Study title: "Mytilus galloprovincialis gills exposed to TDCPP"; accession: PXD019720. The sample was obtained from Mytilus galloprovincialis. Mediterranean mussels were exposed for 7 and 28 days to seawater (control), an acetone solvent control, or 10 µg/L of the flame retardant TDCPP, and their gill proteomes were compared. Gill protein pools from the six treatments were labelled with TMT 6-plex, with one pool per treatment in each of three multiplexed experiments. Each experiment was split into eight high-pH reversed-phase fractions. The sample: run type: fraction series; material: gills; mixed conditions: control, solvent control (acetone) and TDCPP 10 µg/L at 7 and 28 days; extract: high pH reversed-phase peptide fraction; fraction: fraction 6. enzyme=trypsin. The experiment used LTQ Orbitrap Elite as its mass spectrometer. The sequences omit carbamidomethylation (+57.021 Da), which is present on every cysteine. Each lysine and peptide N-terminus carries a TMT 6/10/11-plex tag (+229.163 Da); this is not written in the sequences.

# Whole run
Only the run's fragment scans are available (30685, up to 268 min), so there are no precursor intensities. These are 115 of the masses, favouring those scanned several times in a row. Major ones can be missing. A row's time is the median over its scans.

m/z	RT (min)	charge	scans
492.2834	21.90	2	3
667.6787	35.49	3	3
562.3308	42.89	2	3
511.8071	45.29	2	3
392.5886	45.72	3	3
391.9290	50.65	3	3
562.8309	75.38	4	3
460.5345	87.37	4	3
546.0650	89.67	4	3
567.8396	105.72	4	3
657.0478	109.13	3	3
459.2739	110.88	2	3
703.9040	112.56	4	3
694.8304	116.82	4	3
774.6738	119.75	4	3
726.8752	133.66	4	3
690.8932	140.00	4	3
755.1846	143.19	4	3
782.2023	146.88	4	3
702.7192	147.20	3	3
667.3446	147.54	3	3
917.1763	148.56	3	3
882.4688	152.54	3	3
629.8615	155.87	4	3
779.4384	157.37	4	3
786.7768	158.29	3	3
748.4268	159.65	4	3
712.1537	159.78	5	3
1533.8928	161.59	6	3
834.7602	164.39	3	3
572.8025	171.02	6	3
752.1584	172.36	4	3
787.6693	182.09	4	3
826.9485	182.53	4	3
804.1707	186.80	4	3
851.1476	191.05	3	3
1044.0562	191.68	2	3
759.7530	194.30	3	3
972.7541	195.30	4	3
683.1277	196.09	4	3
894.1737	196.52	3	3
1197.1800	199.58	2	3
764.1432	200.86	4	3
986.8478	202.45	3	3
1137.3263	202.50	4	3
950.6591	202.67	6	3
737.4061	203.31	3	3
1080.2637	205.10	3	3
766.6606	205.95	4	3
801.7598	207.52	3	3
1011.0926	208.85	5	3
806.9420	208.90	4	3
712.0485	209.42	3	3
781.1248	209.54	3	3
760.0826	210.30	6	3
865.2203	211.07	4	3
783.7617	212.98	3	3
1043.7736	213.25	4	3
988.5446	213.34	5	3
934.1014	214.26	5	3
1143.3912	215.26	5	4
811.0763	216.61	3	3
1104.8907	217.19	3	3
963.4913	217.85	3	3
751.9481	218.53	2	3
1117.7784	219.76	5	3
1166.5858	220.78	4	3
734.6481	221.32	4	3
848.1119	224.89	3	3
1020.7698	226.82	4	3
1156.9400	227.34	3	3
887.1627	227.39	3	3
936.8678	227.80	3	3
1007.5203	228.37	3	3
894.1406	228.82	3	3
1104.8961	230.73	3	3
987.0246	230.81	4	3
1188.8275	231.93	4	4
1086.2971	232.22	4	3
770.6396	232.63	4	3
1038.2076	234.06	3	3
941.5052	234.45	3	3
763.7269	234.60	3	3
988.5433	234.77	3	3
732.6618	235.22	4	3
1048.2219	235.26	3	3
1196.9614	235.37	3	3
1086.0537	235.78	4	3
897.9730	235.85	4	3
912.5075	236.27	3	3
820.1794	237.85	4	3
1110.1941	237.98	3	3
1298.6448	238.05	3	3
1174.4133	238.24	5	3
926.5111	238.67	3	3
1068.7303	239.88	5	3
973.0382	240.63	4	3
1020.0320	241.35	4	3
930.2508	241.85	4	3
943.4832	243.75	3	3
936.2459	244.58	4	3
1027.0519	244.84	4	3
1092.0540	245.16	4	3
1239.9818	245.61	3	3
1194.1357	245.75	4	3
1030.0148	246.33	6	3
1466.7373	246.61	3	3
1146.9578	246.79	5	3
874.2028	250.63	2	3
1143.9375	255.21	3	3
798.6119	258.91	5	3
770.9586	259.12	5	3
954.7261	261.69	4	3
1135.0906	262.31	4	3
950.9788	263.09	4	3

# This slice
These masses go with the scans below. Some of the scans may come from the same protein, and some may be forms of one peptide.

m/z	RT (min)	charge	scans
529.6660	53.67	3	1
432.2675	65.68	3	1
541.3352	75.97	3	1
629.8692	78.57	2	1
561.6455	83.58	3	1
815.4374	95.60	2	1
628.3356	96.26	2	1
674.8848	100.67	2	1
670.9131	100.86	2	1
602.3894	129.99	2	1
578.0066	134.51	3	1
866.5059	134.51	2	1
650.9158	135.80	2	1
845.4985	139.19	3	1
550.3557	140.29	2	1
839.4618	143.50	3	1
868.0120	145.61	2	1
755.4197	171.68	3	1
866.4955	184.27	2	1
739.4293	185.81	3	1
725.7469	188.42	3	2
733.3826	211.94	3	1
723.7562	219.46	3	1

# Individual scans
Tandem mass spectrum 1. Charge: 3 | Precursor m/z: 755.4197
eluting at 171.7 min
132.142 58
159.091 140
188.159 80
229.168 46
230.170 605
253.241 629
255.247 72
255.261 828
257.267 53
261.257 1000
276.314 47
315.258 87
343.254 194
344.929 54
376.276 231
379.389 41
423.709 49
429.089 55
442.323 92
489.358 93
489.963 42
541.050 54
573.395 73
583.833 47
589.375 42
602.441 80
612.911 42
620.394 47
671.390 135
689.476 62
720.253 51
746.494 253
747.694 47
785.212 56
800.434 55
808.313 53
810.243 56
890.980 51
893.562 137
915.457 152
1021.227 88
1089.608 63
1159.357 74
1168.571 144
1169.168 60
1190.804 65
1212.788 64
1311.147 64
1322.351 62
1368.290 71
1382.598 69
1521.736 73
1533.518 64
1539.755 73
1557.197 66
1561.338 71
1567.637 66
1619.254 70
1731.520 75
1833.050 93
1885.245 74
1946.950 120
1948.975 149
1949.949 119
Peak identities:
| m/z | ion |
|---|---|
| 376.28 | y1 |
| 489.36 | y2 |
| 602.44 | y3 |
| 689.48 | y4 |
| 746.49 | y5 |
| 893.56 | y6 |
| 343.25 | b1 |
| 442.32 | b2 |
| 671.39 | b4 |
| 800.43 | b5 |
| 915.46 | b6 |
| 1168.57 | b8-17 |
| 315.26 | a1 |
| 159.09 | immonium W |
| 230.17 | cleaved tag |
Peptide candidates:
1. LVNDEDRNWFGSLIK 0.99

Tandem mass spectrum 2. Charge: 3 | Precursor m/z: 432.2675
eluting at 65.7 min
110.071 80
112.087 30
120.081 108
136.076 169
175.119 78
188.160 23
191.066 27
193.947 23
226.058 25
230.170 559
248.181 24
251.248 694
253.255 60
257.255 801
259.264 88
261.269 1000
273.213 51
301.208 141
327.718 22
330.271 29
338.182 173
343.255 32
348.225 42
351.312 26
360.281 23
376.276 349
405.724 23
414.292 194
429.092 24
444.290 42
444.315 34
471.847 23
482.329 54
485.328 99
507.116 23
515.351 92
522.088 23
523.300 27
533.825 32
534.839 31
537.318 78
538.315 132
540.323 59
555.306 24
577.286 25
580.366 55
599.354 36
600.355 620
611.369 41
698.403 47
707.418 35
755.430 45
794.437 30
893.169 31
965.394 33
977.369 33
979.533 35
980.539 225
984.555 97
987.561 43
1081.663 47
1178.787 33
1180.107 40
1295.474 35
Peak identities:
| m/z | ion |
|---|---|
| 376.28 | y1 |
| 348.23 | y3(2+) |
| 301.21 | b1 |
| 414.29 | b2 |
| 485.33 | b3 |
| 600.36 | b4 |
| 515.35 | y2-17 |
| 273.21 | a1 |
| 112.09 | immonium R-17 |
| 136.08 | immonium Y |
| 230.17 | cleaved tag |
Peptide candidates:
1. ALADYRK 0.50

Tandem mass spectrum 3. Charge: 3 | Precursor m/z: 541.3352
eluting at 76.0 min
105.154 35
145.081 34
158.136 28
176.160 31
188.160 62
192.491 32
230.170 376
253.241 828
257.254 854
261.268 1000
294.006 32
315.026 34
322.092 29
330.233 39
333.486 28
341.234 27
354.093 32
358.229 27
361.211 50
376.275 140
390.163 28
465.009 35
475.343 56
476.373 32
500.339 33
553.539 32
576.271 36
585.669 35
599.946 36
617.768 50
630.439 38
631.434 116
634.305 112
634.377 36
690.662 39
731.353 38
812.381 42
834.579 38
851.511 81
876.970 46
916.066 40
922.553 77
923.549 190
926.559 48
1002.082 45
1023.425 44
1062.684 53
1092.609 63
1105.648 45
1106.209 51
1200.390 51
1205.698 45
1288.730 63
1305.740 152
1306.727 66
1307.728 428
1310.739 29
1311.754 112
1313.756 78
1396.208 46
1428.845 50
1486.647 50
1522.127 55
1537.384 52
Peak identities:
| m/z | ion |
|---|---|
| 376.28 | y1 |
| 475.34 | y2 |
| 631.43 | y4 |
| 361.21 | b1 |
| 634.31 | b4 |
| 230.17 | cleaved tag |
Peptide candidates:
1. MSADKGVVK 0.90

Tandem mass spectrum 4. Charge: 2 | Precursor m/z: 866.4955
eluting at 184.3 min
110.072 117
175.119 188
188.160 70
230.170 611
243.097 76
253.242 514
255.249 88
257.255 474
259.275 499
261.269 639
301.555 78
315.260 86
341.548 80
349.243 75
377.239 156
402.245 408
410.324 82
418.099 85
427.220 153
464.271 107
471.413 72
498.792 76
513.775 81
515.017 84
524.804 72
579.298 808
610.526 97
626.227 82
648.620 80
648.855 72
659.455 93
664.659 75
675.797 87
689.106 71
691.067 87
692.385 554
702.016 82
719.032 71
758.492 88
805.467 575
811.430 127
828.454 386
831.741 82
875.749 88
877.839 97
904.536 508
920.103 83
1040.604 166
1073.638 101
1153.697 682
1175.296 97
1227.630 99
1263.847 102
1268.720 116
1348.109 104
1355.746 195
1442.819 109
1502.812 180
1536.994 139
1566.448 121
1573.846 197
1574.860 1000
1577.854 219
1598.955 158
Peak identities:
| m/z | ion |
|---|---|
| 175.12 | y1 |
| 402.25 | y3 |
| 828.45 | y7 |
| 1040.60 | y9 |
| 1153.70 | y10 |
| 1268.72 | y11 |
| 1355.75 | y12 |
| 377.24 | b1 |
| 464.27 | b2 |
| 579.30 | b3 |
| 692.39 | b4 |
| 805.47 | b5 |
| 904.54 | b6 |
| 811.43 | y7-17 |
| 349.24 | a1 |
| 427.22 | int PTID |
| 230.17 | cleaved tag |
Peptide candidates:
1. FSDIIVPTIDNIR 0.99

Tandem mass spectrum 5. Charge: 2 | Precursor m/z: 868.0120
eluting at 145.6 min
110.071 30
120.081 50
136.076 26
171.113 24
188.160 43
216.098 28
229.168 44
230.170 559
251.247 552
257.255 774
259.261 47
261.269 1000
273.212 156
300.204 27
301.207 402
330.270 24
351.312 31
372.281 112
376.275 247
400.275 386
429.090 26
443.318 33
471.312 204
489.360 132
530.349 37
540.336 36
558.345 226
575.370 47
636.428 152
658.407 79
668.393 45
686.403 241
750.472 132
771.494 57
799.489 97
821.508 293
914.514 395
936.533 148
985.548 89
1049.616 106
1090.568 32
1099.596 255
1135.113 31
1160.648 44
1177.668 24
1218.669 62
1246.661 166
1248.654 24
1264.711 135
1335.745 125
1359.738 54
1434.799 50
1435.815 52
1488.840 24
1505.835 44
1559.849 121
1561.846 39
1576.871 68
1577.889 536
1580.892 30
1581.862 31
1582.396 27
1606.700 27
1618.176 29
Peak identities:
| m/z | ion |
|---|---|
| 376.28 | y1 |
| 489.36 | y2 |
| 636.43 | y3 |
| 750.47 | y4 |
| 821.51 | y5 |
| 936.53 | y6 |
| 1049.62 | y7 |
| 1177.67 | y8 |
| 1264.71 | y9 |
| 1335.75 | y10 |
| 301.21 | b1 |
| 400.28 | b2 |
| 471.31 | b3 |
| 558.35 | b4 |
| 686.40 | b5 |
| 799.49 | b6 |
| 914.51 | b7 |
| 985.55 | b8 |
| 1099.60 | b9 |
| 1246.66 | b10 |
| 1359.74 | b11 |
| 1160.65 | y8-17 |
| 540.34 | b4-18 |
| 668.39 | b5-18 |
| 273.21 | a1 |
| 372.28 | a2 |
| 443.32 | a3 |
| 530.35 | a4 |
| 658.41 | a5 |
| 771.49 | a6 |
| 1218.67 | a10 |
| 171.11 | int VA |
| 216.10 | int SQ |
| 120.08 | immonium F |
| 230.17 | cleaved tag |
Peptide candidates:
1. AVASQLDANFLK 0.99

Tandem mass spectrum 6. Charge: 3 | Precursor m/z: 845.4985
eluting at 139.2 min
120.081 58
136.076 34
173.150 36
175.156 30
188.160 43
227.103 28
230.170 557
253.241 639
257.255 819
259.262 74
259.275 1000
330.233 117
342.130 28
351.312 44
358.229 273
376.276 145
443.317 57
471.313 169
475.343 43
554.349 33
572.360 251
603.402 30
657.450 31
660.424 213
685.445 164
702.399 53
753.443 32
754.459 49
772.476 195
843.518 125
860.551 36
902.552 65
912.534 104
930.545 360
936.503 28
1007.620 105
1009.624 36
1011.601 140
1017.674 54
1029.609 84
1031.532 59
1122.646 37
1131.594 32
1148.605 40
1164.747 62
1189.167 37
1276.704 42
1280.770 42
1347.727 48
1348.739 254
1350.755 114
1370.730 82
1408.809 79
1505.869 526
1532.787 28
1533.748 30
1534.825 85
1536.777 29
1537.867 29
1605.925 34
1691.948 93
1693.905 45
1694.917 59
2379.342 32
Peak identities:
| m/z | ion |
|---|---|
| 376.28 | y1 |
| 475.34 | y2 |
| 603.40 | y3 |
| 660.42 | y4 |
| 1017.67 | y5 |
| 1164.75 | y6 |
| 1408.81 | y8 |
| 1505.87 | y9 |
| 753.44 | y9(2+) |
| 358.23 | b1 |
| 471.31 | b2 |
| 572.36 | b3 |
| 685.45 | b4 |
| 772.48 | b5 |
| 843.52 | b6 |
| 930.55 | b7 |
| 1029.61 | b8 |
| 1370.73 | b11 |
| 554.35 | b3-18 |
| 754.46 | b5-18 |
| 912.53 | b7-18 |
| 1011.60 | b8-18 |
| 330.23 | a1 |
| 443.32 | a2 |
| 657.45 | a4 |
| 902.55 | a7 |
| 227.10 | int PE |
| 342.13 | int PED |
| 120.08 | immonium F |
| 230.17 | cleaved tag |
Peptide candidates:
1. QLTLSASVPEDFKGQVK 0.99

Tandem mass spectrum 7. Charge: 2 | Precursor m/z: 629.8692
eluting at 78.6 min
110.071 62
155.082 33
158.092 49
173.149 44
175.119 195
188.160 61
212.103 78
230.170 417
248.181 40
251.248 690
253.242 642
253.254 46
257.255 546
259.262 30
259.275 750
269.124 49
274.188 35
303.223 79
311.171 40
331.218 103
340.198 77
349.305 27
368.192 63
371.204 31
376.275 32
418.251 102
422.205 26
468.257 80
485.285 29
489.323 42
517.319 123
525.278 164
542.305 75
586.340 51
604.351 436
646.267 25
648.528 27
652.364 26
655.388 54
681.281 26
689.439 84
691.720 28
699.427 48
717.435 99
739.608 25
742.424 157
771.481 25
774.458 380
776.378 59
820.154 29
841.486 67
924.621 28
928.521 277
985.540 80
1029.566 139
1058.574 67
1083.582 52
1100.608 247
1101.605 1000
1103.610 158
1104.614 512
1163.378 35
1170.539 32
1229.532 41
Peak identities:
| m/z | ion |
|---|---|
| 175.12 | y1 |
| 274.19 | y2 |
| 485.29 | y4 |
| 542.31 | y5 |
| 655.39 | y6 |
| 742.42 | y7 |
| 841.49 | y8 |
| 928.52 | y9 |
| 331.22 | b1 |
| 418.25 | b2 |
| 517.32 | b3 |
| 604.35 | b4 |
| 717.44 | b5 |
| 774.46 | b6 |
| 158.09 | y1-17 |
| 371.20 | y3-17 |
| 468.26 | y4-17 |
| 525.28 | y5-17 |
| 586.34 | b4-18 |
| 699.43 | b5-18 |
| 303.22 | a1 |
| 489.32 | a3 |
| 689.44 | a5 |
| 269.12 | int GPN |
| 311.17 | int PNV |
| 368.19 | int GPNV |
| 230.17 | cleaved tag |
Peptide candidates:
1. TSVSIGPNVR 0.99

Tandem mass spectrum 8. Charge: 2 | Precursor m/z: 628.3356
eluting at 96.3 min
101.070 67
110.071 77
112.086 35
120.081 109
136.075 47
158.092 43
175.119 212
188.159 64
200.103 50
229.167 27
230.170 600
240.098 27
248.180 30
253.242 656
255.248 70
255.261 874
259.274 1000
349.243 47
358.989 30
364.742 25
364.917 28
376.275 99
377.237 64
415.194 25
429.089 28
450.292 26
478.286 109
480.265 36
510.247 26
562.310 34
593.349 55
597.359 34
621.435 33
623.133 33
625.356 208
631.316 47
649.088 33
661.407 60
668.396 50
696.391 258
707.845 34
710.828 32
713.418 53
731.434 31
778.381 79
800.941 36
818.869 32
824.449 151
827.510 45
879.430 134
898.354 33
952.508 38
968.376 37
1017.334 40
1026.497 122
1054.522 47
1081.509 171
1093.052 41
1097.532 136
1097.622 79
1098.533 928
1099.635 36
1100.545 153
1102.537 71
Peak identities:
| m/z | ion |
|---|---|
| 175.12 | y1 |
| 631.32 | y5 |
| 778.38 | y6 |
| 879.43 | y7 |
| 377.24 | b1 |
| 478.29 | b2 |
| 625.36 | b3 |
| 696.39 | b4 |
| 824.45 | b5 |
| 952.51 | b6 |
| 158.09 | y1-17 |
| 415.19 | y3-17 |
| 349.24 | a1 |
| 450.29 | a2 |
| 597.36 | a3 |
| 668.40 | a4 |
| 101.07 | immonium Q |
| 112.09 | immonium R-17 |
| 120.08 | immonium F |
| 230.17 | cleaved tag |
Peptide candidates:
1. FTFAQQER 0.99

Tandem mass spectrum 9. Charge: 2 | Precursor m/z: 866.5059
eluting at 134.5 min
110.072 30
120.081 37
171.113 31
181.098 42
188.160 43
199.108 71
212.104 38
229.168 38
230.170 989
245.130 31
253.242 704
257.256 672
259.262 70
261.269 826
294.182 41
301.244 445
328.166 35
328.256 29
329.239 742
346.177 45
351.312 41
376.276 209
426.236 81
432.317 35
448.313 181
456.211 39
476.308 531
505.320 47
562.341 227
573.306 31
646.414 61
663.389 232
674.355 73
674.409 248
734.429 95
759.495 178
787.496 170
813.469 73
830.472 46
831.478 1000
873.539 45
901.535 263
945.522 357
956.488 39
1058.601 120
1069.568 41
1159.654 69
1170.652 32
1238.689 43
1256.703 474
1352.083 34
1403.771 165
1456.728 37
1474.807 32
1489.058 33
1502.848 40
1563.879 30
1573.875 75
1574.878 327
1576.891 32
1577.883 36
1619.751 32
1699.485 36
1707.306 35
Peak identities:
| m/z | ion |
|---|---|
| 376.28 | y1 |
| 505.32 | y2 |
| 562.34 | y3 |
| 663.39 | y4 |
| 734.43 | y5 |
| 831.48 | y6 |
| 945.52 | y7 |
| 1058.60 | y8 |
| 1159.65 | y9 |
| 1256.70 | y10 |
| 1403.77 | y11 |
| 329.24 | b1 |
| 476.31 | b2 |
| 674.41 | b4 |
| 787.50 | b5 |
| 901.54 | b6 |
| 813.47 | y6-18 |
| 1238.69 | y10-18 |
| 301.24 | a1 |
| 448.31 | a2 |
| 646.41 | a4 |
| 759.50 | a5 |
| 873.54 | a6 |
| 171.11 | int PT-28 |
| 181.10 | int PT-18 |
| 199.11 | int PT |
| 212.10 | int NP |
| 245.13 | int FP |
| 328.17 | int FPT-18 |
| 346.18 | int FPT |
| 426.24 | int PTIN |
| 456.21 | int PATGE |
| 120.08 | immonium F |
| 230.17 | cleaved tag |
Peptide candidates:
1. VFPTINPATGEK 0.99

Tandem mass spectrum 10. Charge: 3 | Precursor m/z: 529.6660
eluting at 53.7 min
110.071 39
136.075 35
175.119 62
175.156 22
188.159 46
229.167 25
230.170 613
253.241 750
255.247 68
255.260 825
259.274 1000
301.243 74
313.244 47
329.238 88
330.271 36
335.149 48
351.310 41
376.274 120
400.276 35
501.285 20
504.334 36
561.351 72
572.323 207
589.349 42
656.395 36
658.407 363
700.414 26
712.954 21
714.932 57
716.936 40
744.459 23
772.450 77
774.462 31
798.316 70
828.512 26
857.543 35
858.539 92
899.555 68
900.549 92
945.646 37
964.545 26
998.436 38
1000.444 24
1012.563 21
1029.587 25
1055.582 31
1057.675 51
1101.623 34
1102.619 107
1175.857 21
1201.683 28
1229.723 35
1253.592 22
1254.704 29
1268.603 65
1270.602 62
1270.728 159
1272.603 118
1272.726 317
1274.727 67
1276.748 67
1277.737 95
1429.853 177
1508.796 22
Peak identities:
| m/z | ion |
|---|---|
| 376.27 | y1 |
| 504.33 | y2 |
| 561.35 | y3 |
| 658.41 | y4 |
| 329.24 | b1 |
| 400.28 | b2 |
| 572.32 | b4 |
| 301.24 | a1 |
| 230.17 | cleaved tag |
Peptide candidates:
1. VAGDKPGQK 0.90

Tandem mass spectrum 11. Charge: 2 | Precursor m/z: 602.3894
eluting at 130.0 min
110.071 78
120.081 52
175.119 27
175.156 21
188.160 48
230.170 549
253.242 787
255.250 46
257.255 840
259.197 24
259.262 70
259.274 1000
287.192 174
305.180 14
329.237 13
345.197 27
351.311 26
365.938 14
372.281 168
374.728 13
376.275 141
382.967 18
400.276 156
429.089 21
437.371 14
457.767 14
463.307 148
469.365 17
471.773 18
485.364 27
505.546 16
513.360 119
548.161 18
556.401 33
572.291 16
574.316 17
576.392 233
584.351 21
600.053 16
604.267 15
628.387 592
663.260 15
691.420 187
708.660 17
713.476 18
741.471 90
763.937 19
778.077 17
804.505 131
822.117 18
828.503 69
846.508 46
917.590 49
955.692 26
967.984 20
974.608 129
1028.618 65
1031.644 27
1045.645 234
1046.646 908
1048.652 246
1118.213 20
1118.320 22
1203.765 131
Peak identities:
| m/z | ion |
|---|---|
| 376.28 | y1 |
| 463.31 | y2 |
| 576.39 | y3 |
| 691.42 | y4 |
| 804.51 | y5 |
| 917.59 | y6 |
| 287.19 | b1 |
| 400.28 | b2 |
| 513.36 | b3 |
| 628.39 | b4 |
| 741.47 | b5 |
| 828.50 | b6 |
| 259.20 | a1 |
| 372.28 | a2 |
| 485.36 | a3 |
| 713.48 | a5 |
| 1203.77 | precursor |
| 230.17 | cleaved tag |
Peptide candidates:
1. GILDLSK 0.50
2. GILDISK 0.50

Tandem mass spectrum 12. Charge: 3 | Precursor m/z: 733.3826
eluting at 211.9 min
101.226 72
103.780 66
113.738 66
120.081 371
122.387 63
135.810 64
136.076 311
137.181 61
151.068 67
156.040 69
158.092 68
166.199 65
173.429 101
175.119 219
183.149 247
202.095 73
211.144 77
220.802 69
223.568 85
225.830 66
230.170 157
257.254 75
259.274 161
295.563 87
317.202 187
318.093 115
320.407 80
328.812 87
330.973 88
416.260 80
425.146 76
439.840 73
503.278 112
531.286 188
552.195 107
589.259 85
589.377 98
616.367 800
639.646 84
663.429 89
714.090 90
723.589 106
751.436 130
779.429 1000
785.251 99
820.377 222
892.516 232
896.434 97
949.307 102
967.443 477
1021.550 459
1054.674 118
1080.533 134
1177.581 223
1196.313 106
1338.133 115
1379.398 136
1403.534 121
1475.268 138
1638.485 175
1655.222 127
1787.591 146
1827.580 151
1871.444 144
Peak identities:
| m/z | ion |
|---|---|
| 175.12 | y1 |
| 416.26 | y3 |
| 531.29 | y4 |
| 820.38 | y7 |
| 967.44 | y8 |
| 1080.53 | y9 |
| 1177.58 | y10 |
| 317.20 | b1 |
| 503.28 | b2 |
| 616.37 | b3 |
| 779.43 | b4 |
| 892.52 | b5 |
| 1021.55 | b6 |
| 158.09 | y1-17 |
| 751.44 | a4 |
| 183.15 | int PI-28 |
| 211.14 | int PI |
| 318.09 | int SDD |
| 120.08 | immonium F |
| 136.08 | immonium Y |
| 230.17 | cleaved tag |
Peptide candidates:
1. SWLYLEPIFSSDDIQR 0.99

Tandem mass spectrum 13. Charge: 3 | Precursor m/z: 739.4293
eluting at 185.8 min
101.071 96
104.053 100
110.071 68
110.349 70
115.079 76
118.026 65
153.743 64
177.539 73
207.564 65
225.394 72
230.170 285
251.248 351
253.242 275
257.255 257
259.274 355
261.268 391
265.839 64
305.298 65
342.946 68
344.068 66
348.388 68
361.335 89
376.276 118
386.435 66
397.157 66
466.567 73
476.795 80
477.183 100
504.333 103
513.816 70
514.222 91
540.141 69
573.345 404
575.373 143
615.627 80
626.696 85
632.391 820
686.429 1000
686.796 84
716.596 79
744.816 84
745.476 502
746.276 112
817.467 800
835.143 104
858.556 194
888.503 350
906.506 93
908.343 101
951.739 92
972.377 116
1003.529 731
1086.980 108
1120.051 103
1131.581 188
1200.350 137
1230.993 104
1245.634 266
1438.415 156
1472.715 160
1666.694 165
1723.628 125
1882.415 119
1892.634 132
Peak identities:
| m/z | ion |
|---|---|
| 376.28 | y1 |
| 504.33 | y2 |
| 575.37 | y3 |
| 632.39 | y4 |
| 745.48 | y5 |
| 858.56 | y6 |
| 573.35 | b3 |
| 686.43 | b4 |
| 817.47 | b5 |
| 888.50 | b6 |
| 1003.53 | b7 |
| 1131.58 | b8 |
| 1245.63 | b9 |
| 101.07 | immonium Q |
| 104.05 | immonium M |
| 230.17 | cleaved tag |
Peptide candidates:
1. ITEIMADQNLILGAQK 0.99

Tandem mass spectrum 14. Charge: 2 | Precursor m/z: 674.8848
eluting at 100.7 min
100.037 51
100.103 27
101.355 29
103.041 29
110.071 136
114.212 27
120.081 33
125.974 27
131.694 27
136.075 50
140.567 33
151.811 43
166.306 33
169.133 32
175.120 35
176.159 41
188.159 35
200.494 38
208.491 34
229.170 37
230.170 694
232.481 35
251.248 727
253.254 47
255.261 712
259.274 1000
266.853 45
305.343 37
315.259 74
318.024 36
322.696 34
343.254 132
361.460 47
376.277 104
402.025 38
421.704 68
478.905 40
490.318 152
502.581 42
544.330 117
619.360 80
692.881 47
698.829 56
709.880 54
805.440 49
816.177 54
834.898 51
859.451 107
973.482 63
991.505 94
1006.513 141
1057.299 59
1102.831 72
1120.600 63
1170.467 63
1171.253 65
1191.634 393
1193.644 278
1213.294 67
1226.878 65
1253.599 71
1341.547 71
Peak identities:
| m/z | ion |
|---|---|
| 376.28 | y1 |
| 490.32 | y2 |
| 619.36 | y3 |
| 805.44 | y4 |
| 1006.51 | y6 |
| 343.25 | b1 |
| 544.33 | b3 |
| 859.45 | b5 |
| 315.26 | a1 |
| 230.17 | cleaved tag |
Peptide candidates:
1. ISNWENK 0.90

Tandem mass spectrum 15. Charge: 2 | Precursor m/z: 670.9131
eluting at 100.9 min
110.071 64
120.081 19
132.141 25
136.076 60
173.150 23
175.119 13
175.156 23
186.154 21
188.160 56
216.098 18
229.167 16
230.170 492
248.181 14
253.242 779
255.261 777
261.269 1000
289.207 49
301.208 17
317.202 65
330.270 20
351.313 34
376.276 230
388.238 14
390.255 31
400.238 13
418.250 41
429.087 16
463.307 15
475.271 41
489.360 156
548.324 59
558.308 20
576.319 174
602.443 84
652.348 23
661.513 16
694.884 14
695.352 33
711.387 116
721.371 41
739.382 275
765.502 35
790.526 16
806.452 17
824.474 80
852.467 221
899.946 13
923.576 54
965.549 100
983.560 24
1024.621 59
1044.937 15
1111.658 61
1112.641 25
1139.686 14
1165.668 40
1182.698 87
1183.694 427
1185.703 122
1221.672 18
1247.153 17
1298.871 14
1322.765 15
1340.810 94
Peak identities:
| m/z | ion |
|---|---|
| 376.28 | y1 |
| 489.36 | y2 |
| 602.44 | y3 |
| 765.50 | y4 |
| 923.58 | y6 |
| 1024.62 | y7 |
| 317.20 | b1 |
| 418.25 | b2 |
| 475.27 | b3 |
| 576.32 | b4 |
| 739.38 | b5 |
| 852.47 | b6 |
| 965.55 | b7 |
| 400.24 | b2-18 |
| 558.31 | b4-18 |
| 721.37 | b5-18 |
| 289.21 | a1 |
| 390.26 | a2 |
| 548.32 | a4 |
| 711.39 | a5 |
| 824.47 | a6 |
| 1340.81 | precursor |
| 136.08 | immonium Y |
| 230.17 | cleaved tag |
Peptide candidates:
1. STGTYILK 0.99

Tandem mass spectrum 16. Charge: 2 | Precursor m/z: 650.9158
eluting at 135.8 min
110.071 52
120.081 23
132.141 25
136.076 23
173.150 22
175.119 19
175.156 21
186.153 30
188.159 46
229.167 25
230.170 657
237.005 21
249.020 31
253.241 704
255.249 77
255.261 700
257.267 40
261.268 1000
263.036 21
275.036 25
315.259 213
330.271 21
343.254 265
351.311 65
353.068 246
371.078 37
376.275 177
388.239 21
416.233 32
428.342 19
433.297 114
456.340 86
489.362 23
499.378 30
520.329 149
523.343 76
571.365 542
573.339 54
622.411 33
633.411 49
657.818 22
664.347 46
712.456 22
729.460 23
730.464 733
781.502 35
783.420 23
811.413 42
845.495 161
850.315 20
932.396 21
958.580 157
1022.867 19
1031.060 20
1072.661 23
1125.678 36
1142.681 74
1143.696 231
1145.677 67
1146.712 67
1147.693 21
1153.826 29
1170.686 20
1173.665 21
Peak identities:
| m/z | ion |
|---|---|
| 376.28 | y1 |
| 433.30 | y2 |
| 520.33 | y3 |
| 633.41 | y4 |
| 730.46 | y5 |
| 845.50 | y6 |
| 958.58 | y7 |
| 343.25 | b1 |
| 456.34 | b2 |
| 571.37 | b3 |
| 781.50 | b5 |
| 712.46 | y5-18 |
| 315.26 | a1 |
| 428.34 | a2 |
| 230.17 | cleaved tag |
Peptide candidates:
1. IIDPLSGK 0.99

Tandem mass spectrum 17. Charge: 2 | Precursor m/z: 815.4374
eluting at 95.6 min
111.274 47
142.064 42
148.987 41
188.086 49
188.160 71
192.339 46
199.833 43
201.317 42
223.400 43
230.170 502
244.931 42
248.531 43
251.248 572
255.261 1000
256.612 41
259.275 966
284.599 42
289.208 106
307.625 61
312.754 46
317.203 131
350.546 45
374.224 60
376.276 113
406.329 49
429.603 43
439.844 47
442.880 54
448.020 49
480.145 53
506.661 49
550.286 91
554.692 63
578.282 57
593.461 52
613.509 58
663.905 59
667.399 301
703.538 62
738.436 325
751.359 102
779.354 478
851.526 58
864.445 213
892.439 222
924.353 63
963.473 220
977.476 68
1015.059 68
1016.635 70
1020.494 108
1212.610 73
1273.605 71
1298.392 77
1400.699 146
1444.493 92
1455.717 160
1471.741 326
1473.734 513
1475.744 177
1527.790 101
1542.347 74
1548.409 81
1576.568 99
Peak identities:
| m/z | ion |
|---|---|
| 376.28 | y1 |
| 667.40 | y4 |
| 738.44 | y5 |
| 851.53 | y6 |
| 317.20 | b1 |
| 578.28 | b3 |
| 779.35 | b5 |
| 892.44 | b6 |
| 963.47 | b7 |
| 1020.49 | b8 |
| 289.21 | a1 |
| 550.29 | a3 |
| 751.36 | a5 |
| 864.45 | a6 |
| 230.17 | cleaved tag |
Peptide candidates:
1. STCSNIAGSFK 0.99

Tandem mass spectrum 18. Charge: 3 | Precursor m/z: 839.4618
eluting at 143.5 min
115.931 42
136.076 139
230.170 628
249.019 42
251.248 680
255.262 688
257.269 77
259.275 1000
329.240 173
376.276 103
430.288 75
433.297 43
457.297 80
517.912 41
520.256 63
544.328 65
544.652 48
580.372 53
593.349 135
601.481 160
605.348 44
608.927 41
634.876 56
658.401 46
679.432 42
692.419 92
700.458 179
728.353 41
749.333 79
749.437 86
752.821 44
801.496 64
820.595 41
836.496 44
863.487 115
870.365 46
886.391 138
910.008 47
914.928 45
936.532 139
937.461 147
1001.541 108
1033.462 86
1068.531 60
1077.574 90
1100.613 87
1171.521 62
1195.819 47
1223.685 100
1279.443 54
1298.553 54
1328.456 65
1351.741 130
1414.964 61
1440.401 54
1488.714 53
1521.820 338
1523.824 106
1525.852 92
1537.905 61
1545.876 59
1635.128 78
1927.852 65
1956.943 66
Peak identities:
| m/z | ion |
|---|---|
| 376.28 | y1 |
| 700.46 | y4 |
| 801.50 | y5 |
| 329.24 | b1 |
| 457.30 | b2 |
| 544.33 | b3 |
| 937.46 | b6 |
| 136.08 | immonium Y |
| 230.17 | cleaved tag |
Peptide candidates:
1. VQSMFDKYEETPNLK 0.90

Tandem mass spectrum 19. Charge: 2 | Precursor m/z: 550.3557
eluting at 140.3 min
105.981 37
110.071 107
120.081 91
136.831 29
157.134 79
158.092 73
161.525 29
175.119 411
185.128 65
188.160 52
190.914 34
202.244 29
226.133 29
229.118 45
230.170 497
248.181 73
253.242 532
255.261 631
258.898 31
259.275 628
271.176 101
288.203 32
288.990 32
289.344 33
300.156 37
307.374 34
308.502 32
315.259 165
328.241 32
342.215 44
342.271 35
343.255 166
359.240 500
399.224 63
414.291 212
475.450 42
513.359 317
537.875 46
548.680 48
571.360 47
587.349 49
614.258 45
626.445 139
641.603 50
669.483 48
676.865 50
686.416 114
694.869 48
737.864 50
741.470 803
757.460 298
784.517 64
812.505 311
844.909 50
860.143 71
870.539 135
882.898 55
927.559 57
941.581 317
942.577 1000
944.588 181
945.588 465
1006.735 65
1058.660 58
Peak identities:
| m/z | ion |
|---|---|
| 175.12 | y1 |
| 288.20 | y2 |
| 359.24 | y3 |
| 587.35 | y5 |
| 686.42 | y6 |
| 757.46 | y7 |
| 343.26 | b1 |
| 414.29 | b2 |
| 513.36 | b3 |
| 626.45 | b4 |
| 741.47 | b5 |
| 812.51 | b6 |
| 158.09 | y1-17 |
| 271.18 | y2-17 |
| 342.22 | y3-17 |
| 315.26 | a1 |
| 784.52 | a6 |
| 300.16 | int LDA |
| 399.22 | int AVLD |
| 230.17 | cleaved tag |
Peptide candidates:
1. IAVLDAIR 0.99

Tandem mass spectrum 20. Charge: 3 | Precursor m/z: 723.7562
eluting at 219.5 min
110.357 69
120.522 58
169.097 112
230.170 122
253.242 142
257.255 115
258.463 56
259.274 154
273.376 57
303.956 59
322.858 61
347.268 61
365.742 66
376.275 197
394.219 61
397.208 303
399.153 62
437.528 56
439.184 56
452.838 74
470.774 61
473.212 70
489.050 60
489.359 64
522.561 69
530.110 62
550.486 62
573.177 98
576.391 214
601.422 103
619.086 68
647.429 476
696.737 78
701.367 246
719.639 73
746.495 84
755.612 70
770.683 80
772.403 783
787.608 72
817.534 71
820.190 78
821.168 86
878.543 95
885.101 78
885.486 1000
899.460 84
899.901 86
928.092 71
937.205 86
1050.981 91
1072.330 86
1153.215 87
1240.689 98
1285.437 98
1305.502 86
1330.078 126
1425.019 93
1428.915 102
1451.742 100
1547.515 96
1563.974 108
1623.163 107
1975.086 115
Peak identities:
| m/z | ion |
|---|---|
| 376.28 | y1 |
| 489.36 | y2 |
| 576.39 | y3 |
| 647.43 | y4 |
| 746.50 | y5 |
| 817.53 | y6 |
| 701.37 | b4 |
| 772.40 | b5 |
| 885.49 | b6 |
| 397.21 | int PALD |
| 230.17 | cleaved tag |
Peptide candidates:
1. DLNEALPALDAAVASLK 0.99

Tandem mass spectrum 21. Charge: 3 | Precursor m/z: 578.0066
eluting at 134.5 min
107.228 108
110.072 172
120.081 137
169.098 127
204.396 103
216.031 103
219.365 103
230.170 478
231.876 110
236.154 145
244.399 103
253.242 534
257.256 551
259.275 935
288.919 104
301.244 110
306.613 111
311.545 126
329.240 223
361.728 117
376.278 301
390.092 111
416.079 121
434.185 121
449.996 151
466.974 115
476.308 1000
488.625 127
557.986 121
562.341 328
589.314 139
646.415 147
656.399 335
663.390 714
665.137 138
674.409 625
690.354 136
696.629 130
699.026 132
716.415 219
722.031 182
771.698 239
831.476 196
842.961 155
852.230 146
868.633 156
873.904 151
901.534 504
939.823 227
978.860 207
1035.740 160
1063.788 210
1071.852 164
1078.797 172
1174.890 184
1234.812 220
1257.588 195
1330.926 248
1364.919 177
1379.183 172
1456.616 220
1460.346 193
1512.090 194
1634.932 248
Same neutral mass as scan 9, at another charge and at about the same time. Recurring here: scan 9's b1, b2, b4, b6, y1, y3, y4 and y6.
Peak identities:
| m/z | ion |
|---|---|
| 376.28 | y1 |
| 562.34 | y3 |
| 663.39 | y4 |
| 831.48 | y6 |
| 329.24 | b1 |
| 476.31 | b2 |
| 674.41 | b4 |
| 901.53 | b6 |
| 716.42 | y5-18 |
| 656.40 | b4-18 |
| 301.24 | a1 |
| 646.42 | a4 |
| 120.08 | immonium F |
| 230.17 | cleaved tag |
Peptide candidates:
1. VFPTINPATGEK 0.99

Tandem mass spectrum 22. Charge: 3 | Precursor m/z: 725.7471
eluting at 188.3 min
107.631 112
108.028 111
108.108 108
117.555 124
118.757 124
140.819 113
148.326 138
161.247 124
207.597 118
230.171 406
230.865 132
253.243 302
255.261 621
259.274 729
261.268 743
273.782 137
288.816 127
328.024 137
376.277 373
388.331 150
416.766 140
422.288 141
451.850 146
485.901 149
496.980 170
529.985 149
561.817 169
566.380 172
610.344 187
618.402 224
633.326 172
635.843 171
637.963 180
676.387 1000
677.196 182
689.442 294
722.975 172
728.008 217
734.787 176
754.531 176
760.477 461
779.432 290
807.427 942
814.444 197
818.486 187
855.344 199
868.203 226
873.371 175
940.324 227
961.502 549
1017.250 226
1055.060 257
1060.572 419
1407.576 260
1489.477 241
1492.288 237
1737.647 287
Peak identities:
| m/z | ion |
|---|---|
| 376.28 | y1 |
| 618.40 | y3 |
| 689.44 | y4 |
| 760.48 | y5 |
| 676.39 | b4 |
| 807.43 | b5 |
| 961.50 | b7 |
| 1060.57 | b8 |
| 779.43 | a5 |
| 230.17 | cleaved tag |
Peptide candidates:
1. VFAEMPGVQQVAAEIK 0.99

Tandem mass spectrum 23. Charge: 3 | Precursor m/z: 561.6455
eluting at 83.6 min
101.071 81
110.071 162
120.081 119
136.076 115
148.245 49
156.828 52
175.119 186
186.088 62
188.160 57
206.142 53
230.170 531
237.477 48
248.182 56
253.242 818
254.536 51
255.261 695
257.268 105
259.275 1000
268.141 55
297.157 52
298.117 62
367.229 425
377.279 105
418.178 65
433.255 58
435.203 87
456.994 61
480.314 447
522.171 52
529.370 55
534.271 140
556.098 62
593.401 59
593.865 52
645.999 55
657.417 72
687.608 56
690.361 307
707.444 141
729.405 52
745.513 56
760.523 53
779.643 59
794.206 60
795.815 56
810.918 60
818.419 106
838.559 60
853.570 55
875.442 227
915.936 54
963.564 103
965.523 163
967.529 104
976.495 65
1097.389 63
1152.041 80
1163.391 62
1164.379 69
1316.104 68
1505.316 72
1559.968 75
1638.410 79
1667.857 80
Peak identities:
| m/z | ion |
|---|---|
| 175.12 | y1 |
| 435.20 | y3 |
| 534.27 | y4 |
| 690.36 | y6 |
| 818.42 | y7 |
| 875.44 | y8 |
| 976.50 | y9 |
| 367.23 | b1 |
| 480.31 | b2 |
| 593.40 | b3 |
| 707.44 | b4 |
| 433.26 | b6(2+) |
| 418.18 | y3-17 |
| 101.07 | immonium Q |
| 110.07 | immonium H |
| 230.17 | cleaved tag |
Peptide candidates:
1. HLLNTGQGVVMER 0.99

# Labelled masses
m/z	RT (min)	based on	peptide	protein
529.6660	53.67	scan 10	VAGDKPGQK	Dynein heavy chain, axonemal (A0A8B6GFB5)
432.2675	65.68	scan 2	ALADYRK (only a guess)	26S proteasome regulatory subunit T4 (A0A8B6G690), if the peptide is right
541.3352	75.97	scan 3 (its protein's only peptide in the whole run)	MSADKGVVK	ADF-H domain-containing protein (A0A8B6CBH0) (rests on one peptide)
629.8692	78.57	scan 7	TSVSIGPNVR	ADP-ribosylation factor 1 (A0A8B6D0Q7)
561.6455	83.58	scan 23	HLLNTGQGVVMER	NADH dehydrogenase (Ubiquinone) 1 alpha subcomplex subunit 10 (A0A8B6EMD6)
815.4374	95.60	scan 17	STCSNIAGSFK	Uncharacterized protein (A0A8B6H523)
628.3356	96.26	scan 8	FTFAQQER	Dystonin (A0A8B6GZS7)
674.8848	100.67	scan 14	ISNWENK	Dynein heavy chain, axonemal (A0A8B6GFB5)
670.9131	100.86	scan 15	STGTYILK	Dynein heavy chain, axonemal (A0A8B6GFB5)
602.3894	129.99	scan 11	GILDLSK (I or L uncertain)	Dystonin (A0A8B6GZS7)
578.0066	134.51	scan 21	VFPTINPATGEK	aldehyde dehydrogenase (NAD(+)) (A0A8B6DRQ8)
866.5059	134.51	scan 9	VFPTINPATGEK	aldehyde dehydrogenase (NAD(+)) (A0A8B6DRQ8)
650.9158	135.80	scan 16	IIDPLSGK	Dystonin (A0A8B6GZS7)
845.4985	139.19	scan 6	QLTLSASVPEDFKGQVK	Uncharacterized protein (A0A8B6H523)
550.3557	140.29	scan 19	IAVLDAIR	Dystonin (A0A8B6GZS7)
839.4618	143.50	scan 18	VQSMFDKYEETPNLK	Long-chain-fatty-acid--CoA ligase (A0A8B6BMF4)
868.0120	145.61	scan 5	AVASQLDANFLK	26S proteasome regulatory subunit T4 (A0A8B6G690)
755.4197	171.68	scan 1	LVNDEDRNWFGSLIK	Dynein heavy chain, axonemal (A0A8B6GFB5)
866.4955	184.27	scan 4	FSDIIVPTIDNIR	Dynein heavy chain, axonemal (A0A8B6GFB5)
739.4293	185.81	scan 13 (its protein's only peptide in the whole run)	ITEIMADQNLILGAQK	Spermatogenesis-associated protein 4 (A0A8B6BNQ4) (rests on one peptide)
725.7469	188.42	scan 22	VFAEMPGVQQVAAEIK	Dynein heavy chain, axonemal (A0A8B6GFB5)
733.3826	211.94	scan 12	SWLYLEPIFSSDDIQR	Dynein heavy chain, axonemal (A0A8B6GFB5)
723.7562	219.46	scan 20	DLNEALPALDAAVASLK	Dynein heavy chain, axonemal (A0A8B6GFB5)

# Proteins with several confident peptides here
- Scans 1, 4, 10, 12, 14, 15, 20 and 22: 8 peptides of Dynein heavy chain, axonemal (MGAL_10B021049, A0A8B6GFB5). These scans cover residues 1015-1030, 1126-1133, 1165-1171, 1188-1203, 2162-2174, 2431-2445, 2864-2880 and 2918-2926 of its 3088 residues.
- Scans 6 and 17: 2 peptides of Uncharacterized protein (MGAL_10B012551, A0A8B6H523). These scans cover residues 541-557 and 1178-1188 of its 2183 residues.
- Scans 8, 11, 16 and 19: 4 peptides of Dystonin (MGAL_10B065686, A0A8B6GZS7). These scans cover residues 262-269, 1556-1563, 2016-2022 and 3392-3399 of its 4918 residues.